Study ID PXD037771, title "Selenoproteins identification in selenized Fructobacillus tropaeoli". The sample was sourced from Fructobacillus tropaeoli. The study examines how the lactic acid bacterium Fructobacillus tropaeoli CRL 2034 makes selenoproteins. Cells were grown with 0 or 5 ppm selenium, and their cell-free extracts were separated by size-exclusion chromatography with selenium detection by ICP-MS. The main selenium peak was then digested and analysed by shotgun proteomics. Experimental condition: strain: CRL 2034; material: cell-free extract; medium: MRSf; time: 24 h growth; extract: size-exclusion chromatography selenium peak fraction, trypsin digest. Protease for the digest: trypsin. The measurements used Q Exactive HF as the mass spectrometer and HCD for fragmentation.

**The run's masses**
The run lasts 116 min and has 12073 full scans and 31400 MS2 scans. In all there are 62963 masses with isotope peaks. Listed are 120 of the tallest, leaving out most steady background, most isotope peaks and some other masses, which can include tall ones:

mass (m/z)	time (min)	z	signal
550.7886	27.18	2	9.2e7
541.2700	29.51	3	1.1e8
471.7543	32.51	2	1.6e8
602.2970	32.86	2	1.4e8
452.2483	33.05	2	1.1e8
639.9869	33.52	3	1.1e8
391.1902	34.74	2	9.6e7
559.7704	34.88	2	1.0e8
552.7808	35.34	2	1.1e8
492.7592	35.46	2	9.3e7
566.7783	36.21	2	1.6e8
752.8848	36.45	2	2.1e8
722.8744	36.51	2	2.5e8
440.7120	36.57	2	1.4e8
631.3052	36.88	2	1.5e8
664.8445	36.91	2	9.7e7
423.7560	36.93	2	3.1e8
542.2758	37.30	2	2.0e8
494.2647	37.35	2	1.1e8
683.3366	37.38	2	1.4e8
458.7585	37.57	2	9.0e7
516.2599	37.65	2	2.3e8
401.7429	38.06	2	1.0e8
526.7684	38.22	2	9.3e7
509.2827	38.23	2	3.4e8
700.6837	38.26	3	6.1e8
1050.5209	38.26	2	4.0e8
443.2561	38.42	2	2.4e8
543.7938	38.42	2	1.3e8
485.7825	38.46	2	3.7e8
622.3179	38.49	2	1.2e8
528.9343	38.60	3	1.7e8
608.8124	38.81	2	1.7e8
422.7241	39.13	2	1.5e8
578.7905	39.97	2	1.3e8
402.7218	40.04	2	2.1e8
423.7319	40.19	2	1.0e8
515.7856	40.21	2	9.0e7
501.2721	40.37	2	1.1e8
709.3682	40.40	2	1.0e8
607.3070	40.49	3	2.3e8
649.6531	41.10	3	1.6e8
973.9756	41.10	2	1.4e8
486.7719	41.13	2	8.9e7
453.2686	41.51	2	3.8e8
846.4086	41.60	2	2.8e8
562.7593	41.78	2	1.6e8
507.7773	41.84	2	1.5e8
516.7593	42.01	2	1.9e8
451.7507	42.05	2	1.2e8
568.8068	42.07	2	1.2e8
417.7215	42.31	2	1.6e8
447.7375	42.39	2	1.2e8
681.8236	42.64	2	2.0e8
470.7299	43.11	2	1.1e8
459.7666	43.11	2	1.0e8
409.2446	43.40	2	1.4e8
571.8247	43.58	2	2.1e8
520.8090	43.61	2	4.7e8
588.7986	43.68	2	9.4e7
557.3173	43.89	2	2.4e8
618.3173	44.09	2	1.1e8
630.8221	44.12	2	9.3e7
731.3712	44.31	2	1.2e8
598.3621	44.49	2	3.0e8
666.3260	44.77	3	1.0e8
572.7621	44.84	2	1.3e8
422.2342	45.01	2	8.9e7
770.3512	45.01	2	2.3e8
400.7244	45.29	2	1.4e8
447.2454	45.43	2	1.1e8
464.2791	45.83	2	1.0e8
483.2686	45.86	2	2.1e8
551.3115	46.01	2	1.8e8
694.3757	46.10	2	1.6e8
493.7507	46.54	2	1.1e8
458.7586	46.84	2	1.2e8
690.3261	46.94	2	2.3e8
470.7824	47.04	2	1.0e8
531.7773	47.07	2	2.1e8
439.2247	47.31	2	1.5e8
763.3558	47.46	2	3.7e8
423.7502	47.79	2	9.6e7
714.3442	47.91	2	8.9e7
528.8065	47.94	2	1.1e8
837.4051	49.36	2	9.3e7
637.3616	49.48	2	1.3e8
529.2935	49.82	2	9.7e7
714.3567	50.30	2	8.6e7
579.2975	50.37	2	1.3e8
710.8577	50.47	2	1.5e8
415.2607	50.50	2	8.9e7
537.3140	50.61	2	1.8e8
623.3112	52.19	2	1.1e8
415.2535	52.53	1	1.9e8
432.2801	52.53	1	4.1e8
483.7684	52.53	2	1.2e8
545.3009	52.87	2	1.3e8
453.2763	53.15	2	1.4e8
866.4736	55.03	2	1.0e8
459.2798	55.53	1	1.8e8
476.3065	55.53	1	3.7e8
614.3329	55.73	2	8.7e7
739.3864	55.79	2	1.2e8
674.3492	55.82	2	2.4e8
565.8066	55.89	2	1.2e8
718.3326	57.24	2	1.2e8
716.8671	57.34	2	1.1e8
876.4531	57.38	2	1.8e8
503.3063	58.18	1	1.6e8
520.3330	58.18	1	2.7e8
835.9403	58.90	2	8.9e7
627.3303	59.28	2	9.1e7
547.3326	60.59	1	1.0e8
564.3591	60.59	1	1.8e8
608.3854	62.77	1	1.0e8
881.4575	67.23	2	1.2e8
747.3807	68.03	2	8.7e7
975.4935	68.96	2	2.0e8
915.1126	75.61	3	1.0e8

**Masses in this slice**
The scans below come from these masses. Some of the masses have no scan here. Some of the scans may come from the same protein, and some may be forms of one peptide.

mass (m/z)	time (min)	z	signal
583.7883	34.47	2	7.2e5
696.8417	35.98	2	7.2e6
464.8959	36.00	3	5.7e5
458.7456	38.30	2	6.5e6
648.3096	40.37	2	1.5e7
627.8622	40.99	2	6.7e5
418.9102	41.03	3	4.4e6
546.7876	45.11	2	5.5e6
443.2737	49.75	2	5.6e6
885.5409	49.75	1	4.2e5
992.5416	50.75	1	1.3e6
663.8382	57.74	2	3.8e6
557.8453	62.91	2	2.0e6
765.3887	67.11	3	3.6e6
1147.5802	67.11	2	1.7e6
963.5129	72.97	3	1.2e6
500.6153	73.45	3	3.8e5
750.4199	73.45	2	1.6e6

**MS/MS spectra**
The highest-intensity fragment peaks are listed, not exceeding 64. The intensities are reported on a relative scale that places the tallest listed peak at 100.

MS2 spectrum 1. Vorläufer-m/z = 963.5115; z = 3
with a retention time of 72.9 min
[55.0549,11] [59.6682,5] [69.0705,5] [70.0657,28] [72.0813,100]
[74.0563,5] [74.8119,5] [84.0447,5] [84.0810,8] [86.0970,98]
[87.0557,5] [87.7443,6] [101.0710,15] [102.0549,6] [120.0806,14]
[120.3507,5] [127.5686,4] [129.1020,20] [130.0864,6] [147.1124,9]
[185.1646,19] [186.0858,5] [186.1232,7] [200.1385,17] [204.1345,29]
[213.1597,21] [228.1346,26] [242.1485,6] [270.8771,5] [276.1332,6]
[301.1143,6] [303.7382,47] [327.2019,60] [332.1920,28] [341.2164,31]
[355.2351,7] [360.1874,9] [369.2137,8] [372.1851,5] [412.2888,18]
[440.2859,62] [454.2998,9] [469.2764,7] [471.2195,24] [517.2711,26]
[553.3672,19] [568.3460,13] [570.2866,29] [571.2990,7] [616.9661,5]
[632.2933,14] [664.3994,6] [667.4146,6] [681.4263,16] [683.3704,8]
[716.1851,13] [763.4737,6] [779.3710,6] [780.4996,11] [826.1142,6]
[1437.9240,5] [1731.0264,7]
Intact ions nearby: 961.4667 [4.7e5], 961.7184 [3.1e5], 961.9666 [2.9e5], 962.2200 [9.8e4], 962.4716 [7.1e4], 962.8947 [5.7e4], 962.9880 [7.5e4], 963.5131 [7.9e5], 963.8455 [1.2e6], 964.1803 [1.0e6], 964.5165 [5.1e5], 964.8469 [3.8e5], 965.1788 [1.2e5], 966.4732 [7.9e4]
Rank 1: VINLLQVPTSGQVIVNGETFFDGQGAGK
Reliability: 90%
Source protein: Methionine import ATP-binding protein MetN (FTRO_0060660, A0A3F3HBZ6)
Fragment matches:
70.0657  Imm-P
72.0813  Imm-V
84.0447  Imm-E-H2O
84.0810  Imm-K-NH3
86.0970  Imm-L/I
87.0557  Imm-N
101.0710  Imm-Q
102.0549  Imm-E
120.0806  Imm-F
129.1020  y1-H2O
130.0864  y1-NH3
147.1124  y1
185.1646  a2
186.0858  int GQ
186.1232  y2-H2O
200.1385  int IN-CO
204.1345  y2
213.1597  b2
228.1346  int IN
242.1485  int LQ
301.1143  int NGE
327.2019  b3
332.1920  y4
341.2164  int INL
355.2351  int LLQ
372.1851  int SGQV
412.2888  a4
440.2859  b4
454.2998  int INLL
469.2764  int NLLQ
471.2195  int PTSGQ
517.2711  y6
553.3672  b5
570.2866  int PTSGQV
632.2933  y7
664.3994  b6-NH3
681.4263  b6
763.4737  b7-NH3
779.3710  y8
780.4996  b7

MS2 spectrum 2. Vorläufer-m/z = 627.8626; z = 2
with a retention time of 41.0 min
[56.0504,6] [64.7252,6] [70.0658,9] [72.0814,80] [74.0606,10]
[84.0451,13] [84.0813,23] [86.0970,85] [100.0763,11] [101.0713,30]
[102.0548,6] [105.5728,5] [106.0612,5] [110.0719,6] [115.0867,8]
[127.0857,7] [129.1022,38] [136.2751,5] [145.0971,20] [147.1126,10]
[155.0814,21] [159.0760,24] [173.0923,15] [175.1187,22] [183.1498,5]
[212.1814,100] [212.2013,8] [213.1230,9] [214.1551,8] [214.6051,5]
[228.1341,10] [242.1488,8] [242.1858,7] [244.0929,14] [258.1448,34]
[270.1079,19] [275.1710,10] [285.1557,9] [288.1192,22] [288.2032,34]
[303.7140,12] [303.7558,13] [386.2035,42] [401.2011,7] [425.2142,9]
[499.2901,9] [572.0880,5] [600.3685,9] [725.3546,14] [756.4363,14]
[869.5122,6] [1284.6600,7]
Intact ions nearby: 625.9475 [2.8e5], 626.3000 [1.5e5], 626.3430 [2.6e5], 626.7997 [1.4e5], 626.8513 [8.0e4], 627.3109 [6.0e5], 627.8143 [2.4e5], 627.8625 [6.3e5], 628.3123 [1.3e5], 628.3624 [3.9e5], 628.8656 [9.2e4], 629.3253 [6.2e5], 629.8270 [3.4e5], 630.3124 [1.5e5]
Rank 1: TGVQIKPNELR
Reliability: 99%
Source protein: Methionine import ATP-binding protein MetN (FTRO_0060660, A0A3F3HBZ6)
Fragment matches:
70.0658  Imm-P
72.0814  Imm-V
74.0606  a1
84.0451  Imm-E-H2O
84.0813  Imm-K-NH3
86.0970  Imm-L/I
101.0713  Imm-Q
102.0548  Imm-E
159.0760  b2
175.1187  y1
214.1551  int QI-CO
228.1341  int VQ
242.1488  int QI
242.1858  int IK
244.0929  int NE
258.1448  b3
285.1557  int GVQ
288.2032  y2
386.2035  b4
499.2901  b5
756.4363  y6
869.5122  y7

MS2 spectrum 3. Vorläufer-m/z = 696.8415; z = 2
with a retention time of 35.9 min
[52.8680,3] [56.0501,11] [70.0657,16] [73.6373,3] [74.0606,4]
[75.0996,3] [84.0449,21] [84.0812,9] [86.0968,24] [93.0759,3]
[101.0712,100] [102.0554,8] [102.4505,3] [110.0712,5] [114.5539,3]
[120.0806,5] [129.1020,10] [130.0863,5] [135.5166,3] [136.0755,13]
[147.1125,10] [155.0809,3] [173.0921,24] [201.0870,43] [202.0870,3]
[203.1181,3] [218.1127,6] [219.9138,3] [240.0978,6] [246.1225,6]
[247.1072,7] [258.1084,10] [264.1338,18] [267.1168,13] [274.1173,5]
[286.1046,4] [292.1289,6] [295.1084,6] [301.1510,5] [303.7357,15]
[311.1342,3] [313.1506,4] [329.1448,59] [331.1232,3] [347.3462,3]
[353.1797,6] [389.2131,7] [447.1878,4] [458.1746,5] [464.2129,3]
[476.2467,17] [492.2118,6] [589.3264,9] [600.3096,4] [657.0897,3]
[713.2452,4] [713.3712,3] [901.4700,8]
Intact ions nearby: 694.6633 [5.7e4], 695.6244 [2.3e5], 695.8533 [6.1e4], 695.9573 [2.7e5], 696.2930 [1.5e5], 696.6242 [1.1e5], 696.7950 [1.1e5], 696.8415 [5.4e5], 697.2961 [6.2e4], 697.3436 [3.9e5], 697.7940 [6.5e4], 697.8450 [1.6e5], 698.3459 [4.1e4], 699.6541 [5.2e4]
Rank 1: AEQYPSQLSGGQK
Reliability: 99%
Source protein: Methionine import ATP-binding protein MetN (FTRO_0060660, A0A3F3HBZ6)
Fragment matches:
70.0657  Imm-P
84.0449  Imm-E-H2O
84.0812  Imm-K-NH3
86.0968  Imm-L/I
101.0712  Imm-Q
102.0554  Imm-E
129.1020  y1-H2O
130.0863  y1-NH3
136.0755  Imm-Y
147.1125  y1
173.0921  a2
201.0870  b2
240.0978  int EQ-H2O
258.1084  int EQ
264.1338  int QY-CO
292.1289  int QY
301.1510  a3
311.1342  b3-H2O
313.1506  int PSQ
329.1448  b3
389.2131  y4
464.2129  a4
476.2467  y5
492.2118  b4
589.3264  y6
901.4700  y9

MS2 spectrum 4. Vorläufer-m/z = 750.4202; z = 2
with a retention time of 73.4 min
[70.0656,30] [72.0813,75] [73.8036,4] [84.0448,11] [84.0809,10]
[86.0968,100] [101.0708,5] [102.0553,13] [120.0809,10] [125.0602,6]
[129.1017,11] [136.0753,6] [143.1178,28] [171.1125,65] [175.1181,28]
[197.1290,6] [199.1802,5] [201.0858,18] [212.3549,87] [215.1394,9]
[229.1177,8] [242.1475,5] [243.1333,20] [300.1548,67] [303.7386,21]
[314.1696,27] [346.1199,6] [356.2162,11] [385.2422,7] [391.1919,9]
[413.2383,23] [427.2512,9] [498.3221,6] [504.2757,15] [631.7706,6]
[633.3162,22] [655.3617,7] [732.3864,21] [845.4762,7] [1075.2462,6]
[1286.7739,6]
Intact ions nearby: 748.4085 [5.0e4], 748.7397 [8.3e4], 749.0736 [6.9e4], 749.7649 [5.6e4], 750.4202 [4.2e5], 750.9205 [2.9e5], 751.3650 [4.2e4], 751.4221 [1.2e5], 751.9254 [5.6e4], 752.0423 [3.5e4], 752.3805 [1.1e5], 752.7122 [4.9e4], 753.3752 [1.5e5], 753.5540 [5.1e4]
Rank 1: VAELLELVELTDR
Reliability: 99%
Source protein: Methionine import ATP-binding protein MetN (FTRO_0060660, A0A3F3HBZ6)
Fragment matches:
72.0813  Imm-V
84.0448  Imm-E-H2O
86.0968  Imm-L/I
102.0553  Imm-E
143.1178  a2
171.1125  b2
175.1181  y1
197.1290  int LT-H2O
201.0858  int AE
215.1394  int LT
229.1177  int VE
243.1333  int EL
300.1548  b3
314.1696  int AEL
356.2162  int ELL
385.2422  a4
391.1919  y3
413.2383  b4
427.2512  int AELL
504.2757  y4
633.3162  y5
655.3617  b6
732.3864  y6
845.4762  y7

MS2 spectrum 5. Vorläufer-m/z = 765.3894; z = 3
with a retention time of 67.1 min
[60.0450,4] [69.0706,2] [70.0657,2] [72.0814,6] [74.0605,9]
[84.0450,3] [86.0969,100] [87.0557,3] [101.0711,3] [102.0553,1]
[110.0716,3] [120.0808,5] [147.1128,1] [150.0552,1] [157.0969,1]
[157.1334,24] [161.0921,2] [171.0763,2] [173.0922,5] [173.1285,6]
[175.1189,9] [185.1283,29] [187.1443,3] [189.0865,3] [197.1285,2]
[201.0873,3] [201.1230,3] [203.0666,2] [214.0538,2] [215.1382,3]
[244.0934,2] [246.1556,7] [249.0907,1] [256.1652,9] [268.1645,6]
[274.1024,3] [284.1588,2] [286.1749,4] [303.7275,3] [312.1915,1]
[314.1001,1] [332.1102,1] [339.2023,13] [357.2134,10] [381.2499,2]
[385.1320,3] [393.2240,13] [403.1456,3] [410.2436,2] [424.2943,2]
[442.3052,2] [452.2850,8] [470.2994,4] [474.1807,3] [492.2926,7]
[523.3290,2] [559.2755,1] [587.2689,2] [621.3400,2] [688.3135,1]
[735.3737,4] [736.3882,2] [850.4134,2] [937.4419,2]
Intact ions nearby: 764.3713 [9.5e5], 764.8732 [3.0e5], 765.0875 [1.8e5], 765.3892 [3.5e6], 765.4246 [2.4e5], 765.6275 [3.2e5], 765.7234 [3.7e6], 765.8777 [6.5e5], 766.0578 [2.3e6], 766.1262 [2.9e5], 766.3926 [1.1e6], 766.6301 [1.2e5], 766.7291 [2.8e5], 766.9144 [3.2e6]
Rank 1: ALATIAESDAITSLSDNEVFAR
Reliability: 99%
Source protein: Methionine import ATP-binding protein MetN (FTRO_0060660, A0A3F3HBZ6)
Fragment matches:
60.0450  Imm-S
72.0814  Imm-V
74.0605  Imm-T
84.0450  Imm-E-H2O
86.0969  Imm-L/I
87.0557  Imm-N
102.0553  Imm-E
120.0808  Imm-F
157.1334  a2
161.0921  int TS-CO
171.0763  int TS-H2O
173.0922  int AT
173.1285  int SL-CO
175.1189  y1
185.1283  b2
187.1443  int TI-CO
189.0865  int TS
197.1285  int TI-H2O
201.0873  int AE
201.1230  int SL
203.0666  int SD
215.1382  int TI
244.0934  int NE
246.1556  y2
256.1652  b3
268.1645  int LAT-H2O
274.1024  int SDA
286.1749  int LAT
314.1001  int ESD-H2O
332.1102  int ESD
339.2023  b4-H2O
357.2134  b4
393.2240  y3
403.1456  int AESD
442.3052  a5
452.2850  b5-H2O
470.2994  b5
492.2926  y4
523.3290  b6-H2O
621.3400  y5
735.3737  y6
937.4419  y8

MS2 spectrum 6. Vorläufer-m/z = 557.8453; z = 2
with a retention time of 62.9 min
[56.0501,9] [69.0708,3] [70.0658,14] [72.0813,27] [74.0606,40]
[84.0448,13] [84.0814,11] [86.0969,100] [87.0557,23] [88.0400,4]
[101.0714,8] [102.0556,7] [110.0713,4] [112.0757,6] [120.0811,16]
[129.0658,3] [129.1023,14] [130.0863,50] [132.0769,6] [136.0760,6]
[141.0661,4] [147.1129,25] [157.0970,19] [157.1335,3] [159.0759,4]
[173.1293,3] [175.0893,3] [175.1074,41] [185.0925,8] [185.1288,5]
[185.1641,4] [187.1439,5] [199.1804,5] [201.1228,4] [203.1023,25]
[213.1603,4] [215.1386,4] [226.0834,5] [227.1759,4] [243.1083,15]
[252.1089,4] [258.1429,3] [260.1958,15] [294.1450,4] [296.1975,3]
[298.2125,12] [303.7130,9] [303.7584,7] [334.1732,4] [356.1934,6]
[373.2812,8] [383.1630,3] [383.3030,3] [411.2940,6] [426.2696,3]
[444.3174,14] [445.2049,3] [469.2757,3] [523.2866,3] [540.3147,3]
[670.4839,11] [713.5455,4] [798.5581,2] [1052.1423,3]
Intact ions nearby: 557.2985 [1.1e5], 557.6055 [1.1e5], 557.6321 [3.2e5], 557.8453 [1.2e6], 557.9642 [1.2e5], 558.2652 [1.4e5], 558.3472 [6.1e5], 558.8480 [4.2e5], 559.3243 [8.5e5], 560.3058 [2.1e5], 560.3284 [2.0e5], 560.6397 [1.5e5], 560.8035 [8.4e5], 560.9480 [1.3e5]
Rank 1: TTNQILALLK
Reliability: 99%
Source protein: Methionine import ATP-binding protein MetN (FTRO_0060660, A0A3F3HBZ6)
Fragment matches:
74.0606  a1
84.0448  Imm-Q-NH3
84.0814  Imm-K-NH3
86.0969  Imm-L/I
87.0557  Imm-N
101.0714  Imm-Q
129.1023  y1-H2O
130.0863  y1-NH3
147.1129  y1
157.1335  int LA-CO
175.1074  a2
185.0925  b2-H2O
185.1288  int LA
199.1804  int IL-CO
203.1023  b2
227.1759  int IL
243.1083  int NQ
260.1958  y2
298.2125  int ILA
356.1934  int NQI
373.2812  y3
411.2940  int ILAL
426.2696  int QILA
444.3174  y4
445.2049  b4
469.2757  int NQIL
670.4839  y6

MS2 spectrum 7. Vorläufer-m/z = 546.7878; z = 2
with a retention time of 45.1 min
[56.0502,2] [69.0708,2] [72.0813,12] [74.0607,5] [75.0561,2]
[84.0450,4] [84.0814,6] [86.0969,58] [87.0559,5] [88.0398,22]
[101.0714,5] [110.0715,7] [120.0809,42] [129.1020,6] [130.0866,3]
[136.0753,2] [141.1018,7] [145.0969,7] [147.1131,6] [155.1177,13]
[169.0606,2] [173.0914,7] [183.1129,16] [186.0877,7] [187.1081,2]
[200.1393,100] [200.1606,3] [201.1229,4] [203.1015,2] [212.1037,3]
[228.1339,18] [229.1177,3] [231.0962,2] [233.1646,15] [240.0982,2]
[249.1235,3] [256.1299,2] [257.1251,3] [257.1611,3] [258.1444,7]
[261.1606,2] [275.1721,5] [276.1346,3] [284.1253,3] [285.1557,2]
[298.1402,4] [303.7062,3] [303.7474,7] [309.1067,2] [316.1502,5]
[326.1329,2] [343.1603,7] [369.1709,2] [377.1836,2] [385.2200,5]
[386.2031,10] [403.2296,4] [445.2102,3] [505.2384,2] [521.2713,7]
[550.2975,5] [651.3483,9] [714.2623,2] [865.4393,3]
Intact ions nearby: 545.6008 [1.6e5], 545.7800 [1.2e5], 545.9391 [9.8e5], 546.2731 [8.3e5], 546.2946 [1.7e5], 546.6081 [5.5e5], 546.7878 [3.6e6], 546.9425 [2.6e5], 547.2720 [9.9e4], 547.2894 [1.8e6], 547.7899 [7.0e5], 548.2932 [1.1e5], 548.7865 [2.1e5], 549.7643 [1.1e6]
Rank 1: NIDVTFQQK
Reliability: 99%
Source protein: Methionine import ATP-binding protein MetN (FTRO_0060660, A0A3F3HBZ6)
Fragment matches:
72.0813  Imm-V
74.0607  Imm-T
84.0450  Imm-Q-NH3
84.0814  Imm-K-NH3
86.0969  Imm-L/I
87.0559  a1
88.0398  Imm-D
101.0714  Imm-Q
120.0809  Imm-F
129.1020  y1-H2O
130.0866  y1-NH3
147.1131  y1
183.1129  int VT-H2O
200.1393  a2
201.1229  int VT
228.1339  b2
229.1177  int ID
249.1235  int TF
257.1251  int QQ
257.1611  y2-H2O
258.1444  y2-NH3
275.1721  y2
276.1346  int FQ
298.1402  int DVT-H2O
316.1502  int DVT
326.1329  b3-NH3
343.1603  b3
377.1836  int TFQ
385.2200  y3-H2O
386.2031  y3-NH3
403.2296  y3
505.2384  int TFQQ
550.2975  y4
651.3483  y5
865.4393  y7

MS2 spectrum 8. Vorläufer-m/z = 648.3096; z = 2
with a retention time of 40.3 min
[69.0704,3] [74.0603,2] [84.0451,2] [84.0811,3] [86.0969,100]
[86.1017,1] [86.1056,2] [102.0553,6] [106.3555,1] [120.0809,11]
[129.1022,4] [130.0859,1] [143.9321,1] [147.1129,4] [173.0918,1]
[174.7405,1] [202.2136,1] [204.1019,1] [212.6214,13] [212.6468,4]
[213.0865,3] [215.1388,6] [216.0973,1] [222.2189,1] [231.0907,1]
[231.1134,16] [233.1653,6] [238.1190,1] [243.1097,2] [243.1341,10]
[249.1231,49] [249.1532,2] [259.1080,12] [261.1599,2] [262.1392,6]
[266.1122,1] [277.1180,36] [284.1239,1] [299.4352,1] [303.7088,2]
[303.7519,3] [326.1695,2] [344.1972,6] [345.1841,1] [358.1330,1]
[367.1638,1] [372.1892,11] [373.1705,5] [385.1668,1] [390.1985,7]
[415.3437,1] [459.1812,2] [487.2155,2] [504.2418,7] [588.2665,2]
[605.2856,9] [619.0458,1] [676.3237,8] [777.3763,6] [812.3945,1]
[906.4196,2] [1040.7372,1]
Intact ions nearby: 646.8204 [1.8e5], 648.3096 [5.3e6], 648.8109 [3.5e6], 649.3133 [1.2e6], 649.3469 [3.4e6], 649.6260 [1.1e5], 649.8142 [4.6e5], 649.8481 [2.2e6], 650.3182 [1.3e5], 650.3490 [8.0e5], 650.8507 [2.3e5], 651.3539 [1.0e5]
Rank 1: EFIETATNQDK
Reliability: 99%
Source protein: Methionine import ATP-binding protein MetN (FTRO_0060660, A0A3F3HBZ6)
Fragment matches:
74.0603  Imm-T
84.0451  Imm-E-H2O
84.0811  Imm-K-NH3
86.0969  Imm-L/I
102.0553  a1
120.0809  Imm-F
129.1022  y1-H2O
130.0859  y1-NH3
147.1129  y1
173.0918  int TA
215.1388  int IE-CO
216.0973  int TN
233.1653  int FI-CO
243.1097  int NQ
243.1341  int IE
249.1231  a2
259.1080  b2-H2O
261.1599  int FI
262.1392  y2
277.1180  b2
358.1330  int NQD
372.1892  b3-H2O
373.1705  y3-NH3
390.1985  b3
459.1812  int TNQD
487.2155  y4-NH3
504.2418  y4
588.2665  y5-NH3
605.2856  y5
676.3237  y6
777.3763  y7
906.4196  b8

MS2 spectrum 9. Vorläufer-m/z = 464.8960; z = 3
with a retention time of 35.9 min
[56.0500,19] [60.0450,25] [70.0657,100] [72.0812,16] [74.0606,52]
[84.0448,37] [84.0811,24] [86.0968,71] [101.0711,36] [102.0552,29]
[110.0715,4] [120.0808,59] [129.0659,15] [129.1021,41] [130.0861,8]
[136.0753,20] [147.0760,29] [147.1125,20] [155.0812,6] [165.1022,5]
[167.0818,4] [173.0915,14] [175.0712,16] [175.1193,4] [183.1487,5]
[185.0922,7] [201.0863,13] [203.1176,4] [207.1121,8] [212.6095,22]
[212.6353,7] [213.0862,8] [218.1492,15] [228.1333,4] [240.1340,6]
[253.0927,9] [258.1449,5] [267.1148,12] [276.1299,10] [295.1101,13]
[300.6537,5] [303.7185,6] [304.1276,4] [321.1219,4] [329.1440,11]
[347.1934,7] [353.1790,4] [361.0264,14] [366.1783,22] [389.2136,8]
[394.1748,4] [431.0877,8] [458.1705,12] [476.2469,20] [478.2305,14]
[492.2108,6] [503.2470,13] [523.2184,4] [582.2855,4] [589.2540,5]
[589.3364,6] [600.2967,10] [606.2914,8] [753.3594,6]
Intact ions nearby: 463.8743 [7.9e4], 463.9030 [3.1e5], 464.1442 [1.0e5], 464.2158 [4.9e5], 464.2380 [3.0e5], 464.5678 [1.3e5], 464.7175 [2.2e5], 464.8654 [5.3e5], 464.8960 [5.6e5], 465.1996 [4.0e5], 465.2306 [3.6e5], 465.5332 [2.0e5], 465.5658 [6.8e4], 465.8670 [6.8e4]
The same neutral mass as scan 3, at another charge and at about the same time. Recurring here: scan 3's b2, b3, b4, y1, y4, y5 and y6.
Rank 1: AEQYPSQLSGGQK
Reliability: 99%
Source protein: Methionine import ATP-binding protein MetN (FTRO_0060660, A0A3F3HBZ6)
Fragment matches:
60.0450  Imm-S
70.0657  Imm-P
74.0606  y1^2
84.0448  Imm-E-H2O
84.0811  Imm-K-NH3
86.0968  Imm-L/I
101.0711  Imm-Q
102.0552  Imm-E
129.1021  y1-H2O
130.0861  y1-NH3
136.0753  Imm-Y
147.1125  y1
173.0915  a2
201.0863  b2
258.1449  y2-NH3
329.1440  b3
389.2136  y4
476.2469  y5
492.2108  b4
589.2540  b5
589.3364  y6

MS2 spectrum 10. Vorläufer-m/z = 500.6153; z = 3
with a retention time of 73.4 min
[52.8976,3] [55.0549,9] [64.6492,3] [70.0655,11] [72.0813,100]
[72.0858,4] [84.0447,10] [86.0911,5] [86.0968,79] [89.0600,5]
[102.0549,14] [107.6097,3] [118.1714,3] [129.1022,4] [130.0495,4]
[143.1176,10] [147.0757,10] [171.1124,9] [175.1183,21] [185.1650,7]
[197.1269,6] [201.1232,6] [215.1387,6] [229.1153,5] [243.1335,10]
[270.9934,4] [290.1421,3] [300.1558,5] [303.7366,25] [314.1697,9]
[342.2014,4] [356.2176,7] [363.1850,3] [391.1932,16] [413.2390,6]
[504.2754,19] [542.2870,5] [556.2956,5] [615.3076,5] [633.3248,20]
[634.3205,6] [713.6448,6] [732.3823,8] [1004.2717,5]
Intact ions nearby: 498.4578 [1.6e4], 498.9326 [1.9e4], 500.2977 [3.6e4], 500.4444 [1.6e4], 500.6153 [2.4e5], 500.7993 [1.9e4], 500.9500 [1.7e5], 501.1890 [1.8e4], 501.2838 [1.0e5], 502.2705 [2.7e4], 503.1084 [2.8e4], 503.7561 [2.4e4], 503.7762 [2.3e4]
The same neutral mass as scan 4, at another charge and at about the same time. Shared peaks include that scan's b2, b3, b4, y1, y3, y4, y5 and y6.
Rank 1: VAELLELVELTDR
Reliability: 99%
Source protein: Methionine import ATP-binding protein MetN (FTRO_0060660, A0A3F3HBZ6)
Fragment matches:
72.0813  Imm-V
84.0447  Imm-E-H2O
86.0968  Imm-L/I
102.0549  Imm-E
143.1176  a2
171.1124  b2
175.1183  y1
197.1269  int LT-H2O
215.1387  int LT
243.1335  int EL
290.1421  y2
300.1558  b3
314.1697  int AEL
342.2014  int ELV
356.2176  int ELL
391.1932  y3
413.2390  b4
504.2754  y4
615.3076  y5-H2O
633.3248  y5
732.3823  y6

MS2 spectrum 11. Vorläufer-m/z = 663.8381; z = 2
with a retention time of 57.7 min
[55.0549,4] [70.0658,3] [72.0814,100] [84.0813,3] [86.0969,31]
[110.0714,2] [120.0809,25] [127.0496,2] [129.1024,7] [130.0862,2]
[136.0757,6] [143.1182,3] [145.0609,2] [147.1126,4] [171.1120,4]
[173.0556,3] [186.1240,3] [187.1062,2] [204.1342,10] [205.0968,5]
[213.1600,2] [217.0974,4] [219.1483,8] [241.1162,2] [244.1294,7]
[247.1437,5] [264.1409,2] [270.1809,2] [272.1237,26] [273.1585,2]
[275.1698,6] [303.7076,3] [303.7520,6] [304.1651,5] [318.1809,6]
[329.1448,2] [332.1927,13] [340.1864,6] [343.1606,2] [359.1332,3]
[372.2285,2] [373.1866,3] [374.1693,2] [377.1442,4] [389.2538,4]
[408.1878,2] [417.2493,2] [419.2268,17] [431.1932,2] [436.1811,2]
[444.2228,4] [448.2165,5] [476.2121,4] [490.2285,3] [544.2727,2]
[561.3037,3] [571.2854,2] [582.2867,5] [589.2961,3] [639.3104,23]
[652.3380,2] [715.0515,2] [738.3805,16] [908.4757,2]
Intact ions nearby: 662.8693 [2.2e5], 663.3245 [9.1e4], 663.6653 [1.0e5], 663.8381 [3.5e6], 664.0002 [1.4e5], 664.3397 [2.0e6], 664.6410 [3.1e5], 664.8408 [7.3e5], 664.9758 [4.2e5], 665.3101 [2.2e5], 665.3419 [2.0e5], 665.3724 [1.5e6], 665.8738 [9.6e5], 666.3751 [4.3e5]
Rank 1: GDVFGIVGYSGAGK
Reliability: 99%
Source protein: Methionine import ATP-binding protein MetN (FTRO_0060660, A0A3F3HBZ6)
Fragment matches:
72.0814  Imm-V
84.0813  Imm-K-NH3
86.0969  Imm-L/I
120.0809  Imm-F
129.1024  y1-H2O
130.0862  y1-NH3
136.0757  Imm-Y
143.1182  int GI-CO
145.0609  a2
147.1126  y1
171.1120  int GI
173.0556  b2
186.1240  y2-H2O
187.1062  y2-NH3
204.1342  y2
205.0968  int FG
213.1600  int IV
219.1483  int VF-CO
244.1294  a3
247.1437  int VF
270.1809  int GIV
272.1237  b3
275.1698  y3
304.1651  int VFG
318.1809  int FGI
332.1927  y4
417.2493  int VFGI
419.2268  y5
448.2165  a5
476.2121  b5
561.3037  a6
571.2854  b6-H2O
582.2867  y6
589.2961  b6
639.3104  y7
738.3805  y8
908.4757  y10

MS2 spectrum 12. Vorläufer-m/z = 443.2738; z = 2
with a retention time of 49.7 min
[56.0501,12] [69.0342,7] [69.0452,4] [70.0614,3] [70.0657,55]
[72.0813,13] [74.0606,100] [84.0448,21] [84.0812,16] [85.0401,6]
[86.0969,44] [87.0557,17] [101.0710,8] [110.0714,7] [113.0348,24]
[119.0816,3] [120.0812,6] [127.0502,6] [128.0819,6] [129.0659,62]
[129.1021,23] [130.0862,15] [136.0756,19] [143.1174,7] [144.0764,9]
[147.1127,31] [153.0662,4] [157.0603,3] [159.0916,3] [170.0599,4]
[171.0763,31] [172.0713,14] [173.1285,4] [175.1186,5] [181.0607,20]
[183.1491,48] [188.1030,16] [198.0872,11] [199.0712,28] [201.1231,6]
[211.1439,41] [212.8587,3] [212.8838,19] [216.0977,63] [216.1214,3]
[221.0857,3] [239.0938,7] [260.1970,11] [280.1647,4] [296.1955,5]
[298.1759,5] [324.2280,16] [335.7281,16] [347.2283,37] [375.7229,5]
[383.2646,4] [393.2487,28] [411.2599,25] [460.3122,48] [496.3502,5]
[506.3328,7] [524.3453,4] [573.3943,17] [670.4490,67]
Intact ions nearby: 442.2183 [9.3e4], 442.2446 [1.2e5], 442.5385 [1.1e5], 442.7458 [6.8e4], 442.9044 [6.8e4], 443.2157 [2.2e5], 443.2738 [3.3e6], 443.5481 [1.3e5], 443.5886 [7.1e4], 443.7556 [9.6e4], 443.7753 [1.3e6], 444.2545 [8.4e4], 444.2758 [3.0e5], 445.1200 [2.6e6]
Rank 1: TNPIISLK
Reliability: 99%
Source protein: Methionine import ATP-binding protein MetN (FTRO_0060660, A0A3F3HBZ6)
Fragment matches:
70.0657  Imm-P
74.0606  a1
84.0812  Imm-K-NH3
86.0969  Imm-L/I
87.0557  Imm-N
129.1021  y1-H2O
130.0862  y1-NH3
147.1127  y1
173.1285  int IS-CO
183.1491  int PI-CO
188.1030  a2
198.0872  b2-H2O
199.0712  b2-NH3
201.1231  int IS
211.1439  int PI
216.0977  b2
260.1970  y2
324.2280  int PII
335.7281  y6^2
347.2283  y3
411.2599  int PIIS
460.3122  y4
524.3453  int PIISL
573.3943  y5
670.4490  y6

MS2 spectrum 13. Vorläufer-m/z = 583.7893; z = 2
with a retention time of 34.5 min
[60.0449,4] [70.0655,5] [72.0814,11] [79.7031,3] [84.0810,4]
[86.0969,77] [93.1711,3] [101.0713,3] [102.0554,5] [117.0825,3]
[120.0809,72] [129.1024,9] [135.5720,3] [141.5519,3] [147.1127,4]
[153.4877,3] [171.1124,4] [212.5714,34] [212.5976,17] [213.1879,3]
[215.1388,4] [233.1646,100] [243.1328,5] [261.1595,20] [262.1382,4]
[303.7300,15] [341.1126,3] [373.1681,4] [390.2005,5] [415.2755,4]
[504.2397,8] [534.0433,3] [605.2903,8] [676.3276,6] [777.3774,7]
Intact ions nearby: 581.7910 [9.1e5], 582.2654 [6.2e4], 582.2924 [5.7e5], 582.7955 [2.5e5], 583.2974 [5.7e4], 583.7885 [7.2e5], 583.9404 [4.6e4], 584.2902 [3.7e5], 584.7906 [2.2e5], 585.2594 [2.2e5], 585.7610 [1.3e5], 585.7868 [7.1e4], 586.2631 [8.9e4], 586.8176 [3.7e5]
Against scan 8, this peptide measures about 129.04 Da lighter. Shared peaks include that scan's y1, y2, y4, y5 and y6. Moved by the same mass: scan 8's b3 to 261.1595 (b2 here), b8 to 777.3774 (b7 here).
Rank 1: FIETATNQDK
Reliability: 99%
Source protein: Methionine import ATP-binding protein MetN (FTRO_0060660, A0A3F3HBZ6)
Fragment matches:
84.0810  Imm-K-NH3
86.0969  Imm-L/I
101.0713  Imm-Q
102.0554  Imm-E
120.0809  Imm-F
129.1024  y1-H2O
147.1127  y1
215.1388  int IE-CO
233.1646  a2
243.1328  int IE
261.1595  b2
262.1382  y2
373.1681  y3-NH3
390.2005  b3
504.2397  y4
605.2903  y5
676.3276  y6
777.3774  b7

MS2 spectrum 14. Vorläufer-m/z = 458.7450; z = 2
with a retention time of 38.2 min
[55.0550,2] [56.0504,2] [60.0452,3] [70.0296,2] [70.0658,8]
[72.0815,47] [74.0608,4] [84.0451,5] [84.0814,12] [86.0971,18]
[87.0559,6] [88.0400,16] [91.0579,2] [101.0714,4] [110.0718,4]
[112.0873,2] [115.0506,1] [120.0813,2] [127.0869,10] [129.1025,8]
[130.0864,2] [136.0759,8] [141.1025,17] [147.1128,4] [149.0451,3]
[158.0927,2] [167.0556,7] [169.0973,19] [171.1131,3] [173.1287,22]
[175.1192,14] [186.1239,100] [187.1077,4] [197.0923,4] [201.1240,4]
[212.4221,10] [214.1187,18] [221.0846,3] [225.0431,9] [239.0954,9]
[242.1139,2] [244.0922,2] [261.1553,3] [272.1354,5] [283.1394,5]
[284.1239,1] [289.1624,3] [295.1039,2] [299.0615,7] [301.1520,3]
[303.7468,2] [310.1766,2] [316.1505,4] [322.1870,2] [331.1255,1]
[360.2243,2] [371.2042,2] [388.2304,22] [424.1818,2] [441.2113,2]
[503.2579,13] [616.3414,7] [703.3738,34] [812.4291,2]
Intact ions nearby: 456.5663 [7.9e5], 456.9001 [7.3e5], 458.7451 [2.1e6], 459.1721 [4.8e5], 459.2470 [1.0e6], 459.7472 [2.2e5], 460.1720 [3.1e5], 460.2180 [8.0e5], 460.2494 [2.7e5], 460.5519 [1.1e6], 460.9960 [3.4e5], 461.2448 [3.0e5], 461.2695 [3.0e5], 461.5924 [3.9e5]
Rank 1: NVSIDVNR
Reliability: 99%
Source protein: Methionine import ATP-binding protein MetN (FTRO_0060660, A0A3F3HBZ6)
Fragment matches:
60.0452  Imm-S
72.0815  Imm-V
86.0971  Imm-L/I
87.0559  a1
88.0400  Imm-D
112.0873  Imm-R-NH3
158.0927  y1-NH3
169.0973  int VS-H2O
173.1287  int SI-CO
175.1192  y1
186.1239  a2
187.1077  int VS
197.0923  b2-NH3
201.1240  int SI
214.1187  b2
272.1354  y2-NH3
283.1394  b3-H2O
284.1239  b3-NH3
289.1624  y2
301.1520  b3
316.1505  int SID
371.2042  y3-NH3
388.2304  y3
503.2579  y4
616.3414  y5
703.3738  y6

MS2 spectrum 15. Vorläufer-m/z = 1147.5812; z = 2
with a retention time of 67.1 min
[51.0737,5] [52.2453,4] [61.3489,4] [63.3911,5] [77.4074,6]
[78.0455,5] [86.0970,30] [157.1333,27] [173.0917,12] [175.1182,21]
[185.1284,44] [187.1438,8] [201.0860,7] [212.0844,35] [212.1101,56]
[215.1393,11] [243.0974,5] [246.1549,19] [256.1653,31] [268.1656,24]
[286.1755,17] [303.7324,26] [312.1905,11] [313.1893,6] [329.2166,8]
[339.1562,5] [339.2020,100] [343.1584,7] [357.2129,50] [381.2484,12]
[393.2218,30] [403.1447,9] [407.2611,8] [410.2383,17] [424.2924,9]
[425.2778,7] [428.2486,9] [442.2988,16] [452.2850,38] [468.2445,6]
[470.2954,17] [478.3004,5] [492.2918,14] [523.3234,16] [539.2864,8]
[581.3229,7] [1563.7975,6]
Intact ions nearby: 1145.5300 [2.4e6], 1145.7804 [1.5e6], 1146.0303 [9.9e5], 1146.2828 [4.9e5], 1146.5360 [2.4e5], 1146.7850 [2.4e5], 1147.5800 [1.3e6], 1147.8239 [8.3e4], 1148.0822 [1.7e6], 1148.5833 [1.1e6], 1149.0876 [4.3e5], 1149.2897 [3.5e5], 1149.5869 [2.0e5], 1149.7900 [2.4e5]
The same neutral mass as scan 5, in a different charge state and at about the same time. Shared peaks include that scan's b2, b3, b4, b5, y1, y2, y3 and y4.
Rank 1: ALATIAESDAITSLSDNEVFAR
Reliability: 90%
Source protein: Methionine import ATP-binding protein MetN (FTRO_0060660, A0A3F3HBZ6)
Fragment matches:
86.0970  Imm-L/I
157.1333  a2
173.0917  int AT
175.1182  y1
185.1284  b2
187.1438  int TI-CO
201.0860  int AE
215.1393  int TI
246.1549  y2
256.1653  b3
268.1656  int LAT-H2O
286.1755  int LAT
329.2166  a4
339.2020  b4-H2O
343.1584  int NEV
357.2129  b4
393.2218  y3
403.1447  int AESD
442.2988  a5
452.2850  b5-H2O
470.2954  b5
492.2918  y4
523.3234  b6-H2O

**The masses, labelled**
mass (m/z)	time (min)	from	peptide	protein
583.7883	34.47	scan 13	FIETATNQDK	Methionine import ATP-binding protein MetN (A0A3F3HBZ6)
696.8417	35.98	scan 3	AEQYPSQLSGGQK	Methionine import ATP-binding protein MetN (A0A3F3HBZ6)
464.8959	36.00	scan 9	AEQYPSQLSGGQK	Methionine import ATP-binding protein MetN (A0A3F3HBZ6)
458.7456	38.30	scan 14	NVSIDVNR	Methionine import ATP-binding protein MetN (A0A3F3HBZ6)
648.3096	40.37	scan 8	EFIETATNQDK	Methionine import ATP-binding protein MetN (A0A3F3HBZ6)
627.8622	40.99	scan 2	TGVQIKPNELR	Methionine import ATP-binding protein MetN (A0A3F3HBZ6)
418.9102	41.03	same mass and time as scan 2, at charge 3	TGVQIKPNELR	Methionine import ATP-binding protein MetN (A0A3F3HBZ6)
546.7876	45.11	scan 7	NIDVTFQQK	Methionine import ATP-binding protein MetN (A0A3F3HBZ6)
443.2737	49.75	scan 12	TNPIISLK	Methionine import ATP-binding protein MetN (A0A3F3HBZ6)
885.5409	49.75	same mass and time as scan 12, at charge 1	TNPIISLK	Methionine import ATP-binding protein MetN (A0A3F3HBZ6)
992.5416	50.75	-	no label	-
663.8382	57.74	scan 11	GDVFGIVGYSGAGK	Methionine import ATP-binding protein MetN (A0A3F3HBZ6)
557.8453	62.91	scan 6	TTNQILALLK	Methionine import ATP-binding protein MetN (A0A3F3HBZ6)
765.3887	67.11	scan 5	ALATIAESDAITSLSDNEVFAR	Methionine import ATP-binding protein MetN (A0A3F3HBZ6)
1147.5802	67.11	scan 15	ALATIAESDAITSLSDNEVFAR	Methionine import ATP-binding protein MetN (A0A3F3HBZ6)
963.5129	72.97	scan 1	VINLLQVPTSGQVIVNGETFFDGQGAGK	Methionine import ATP-binding protein MetN (A0A3F3HBZ6)
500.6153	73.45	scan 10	VAELLELVELTDR	Methionine import ATP-binding protein MetN (A0A3F3HBZ6)
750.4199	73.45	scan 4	VAELLELVELTDR	Methionine import ATP-binding protein MetN (A0A3F3HBZ6)

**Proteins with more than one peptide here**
- Scans 1, 2, 3, 4, 5, 6, 7, 8, 9, 10, 11, 12, 13, 14 and 15: 12 peptides of Methionine import ATP-binding protein MetN (FTRO_0060660, A0A3F3HBZ6). These scans cover residues 10-26, 35-56, 62-100, 143-168, 197-206 and 261-293 of its 368 residues.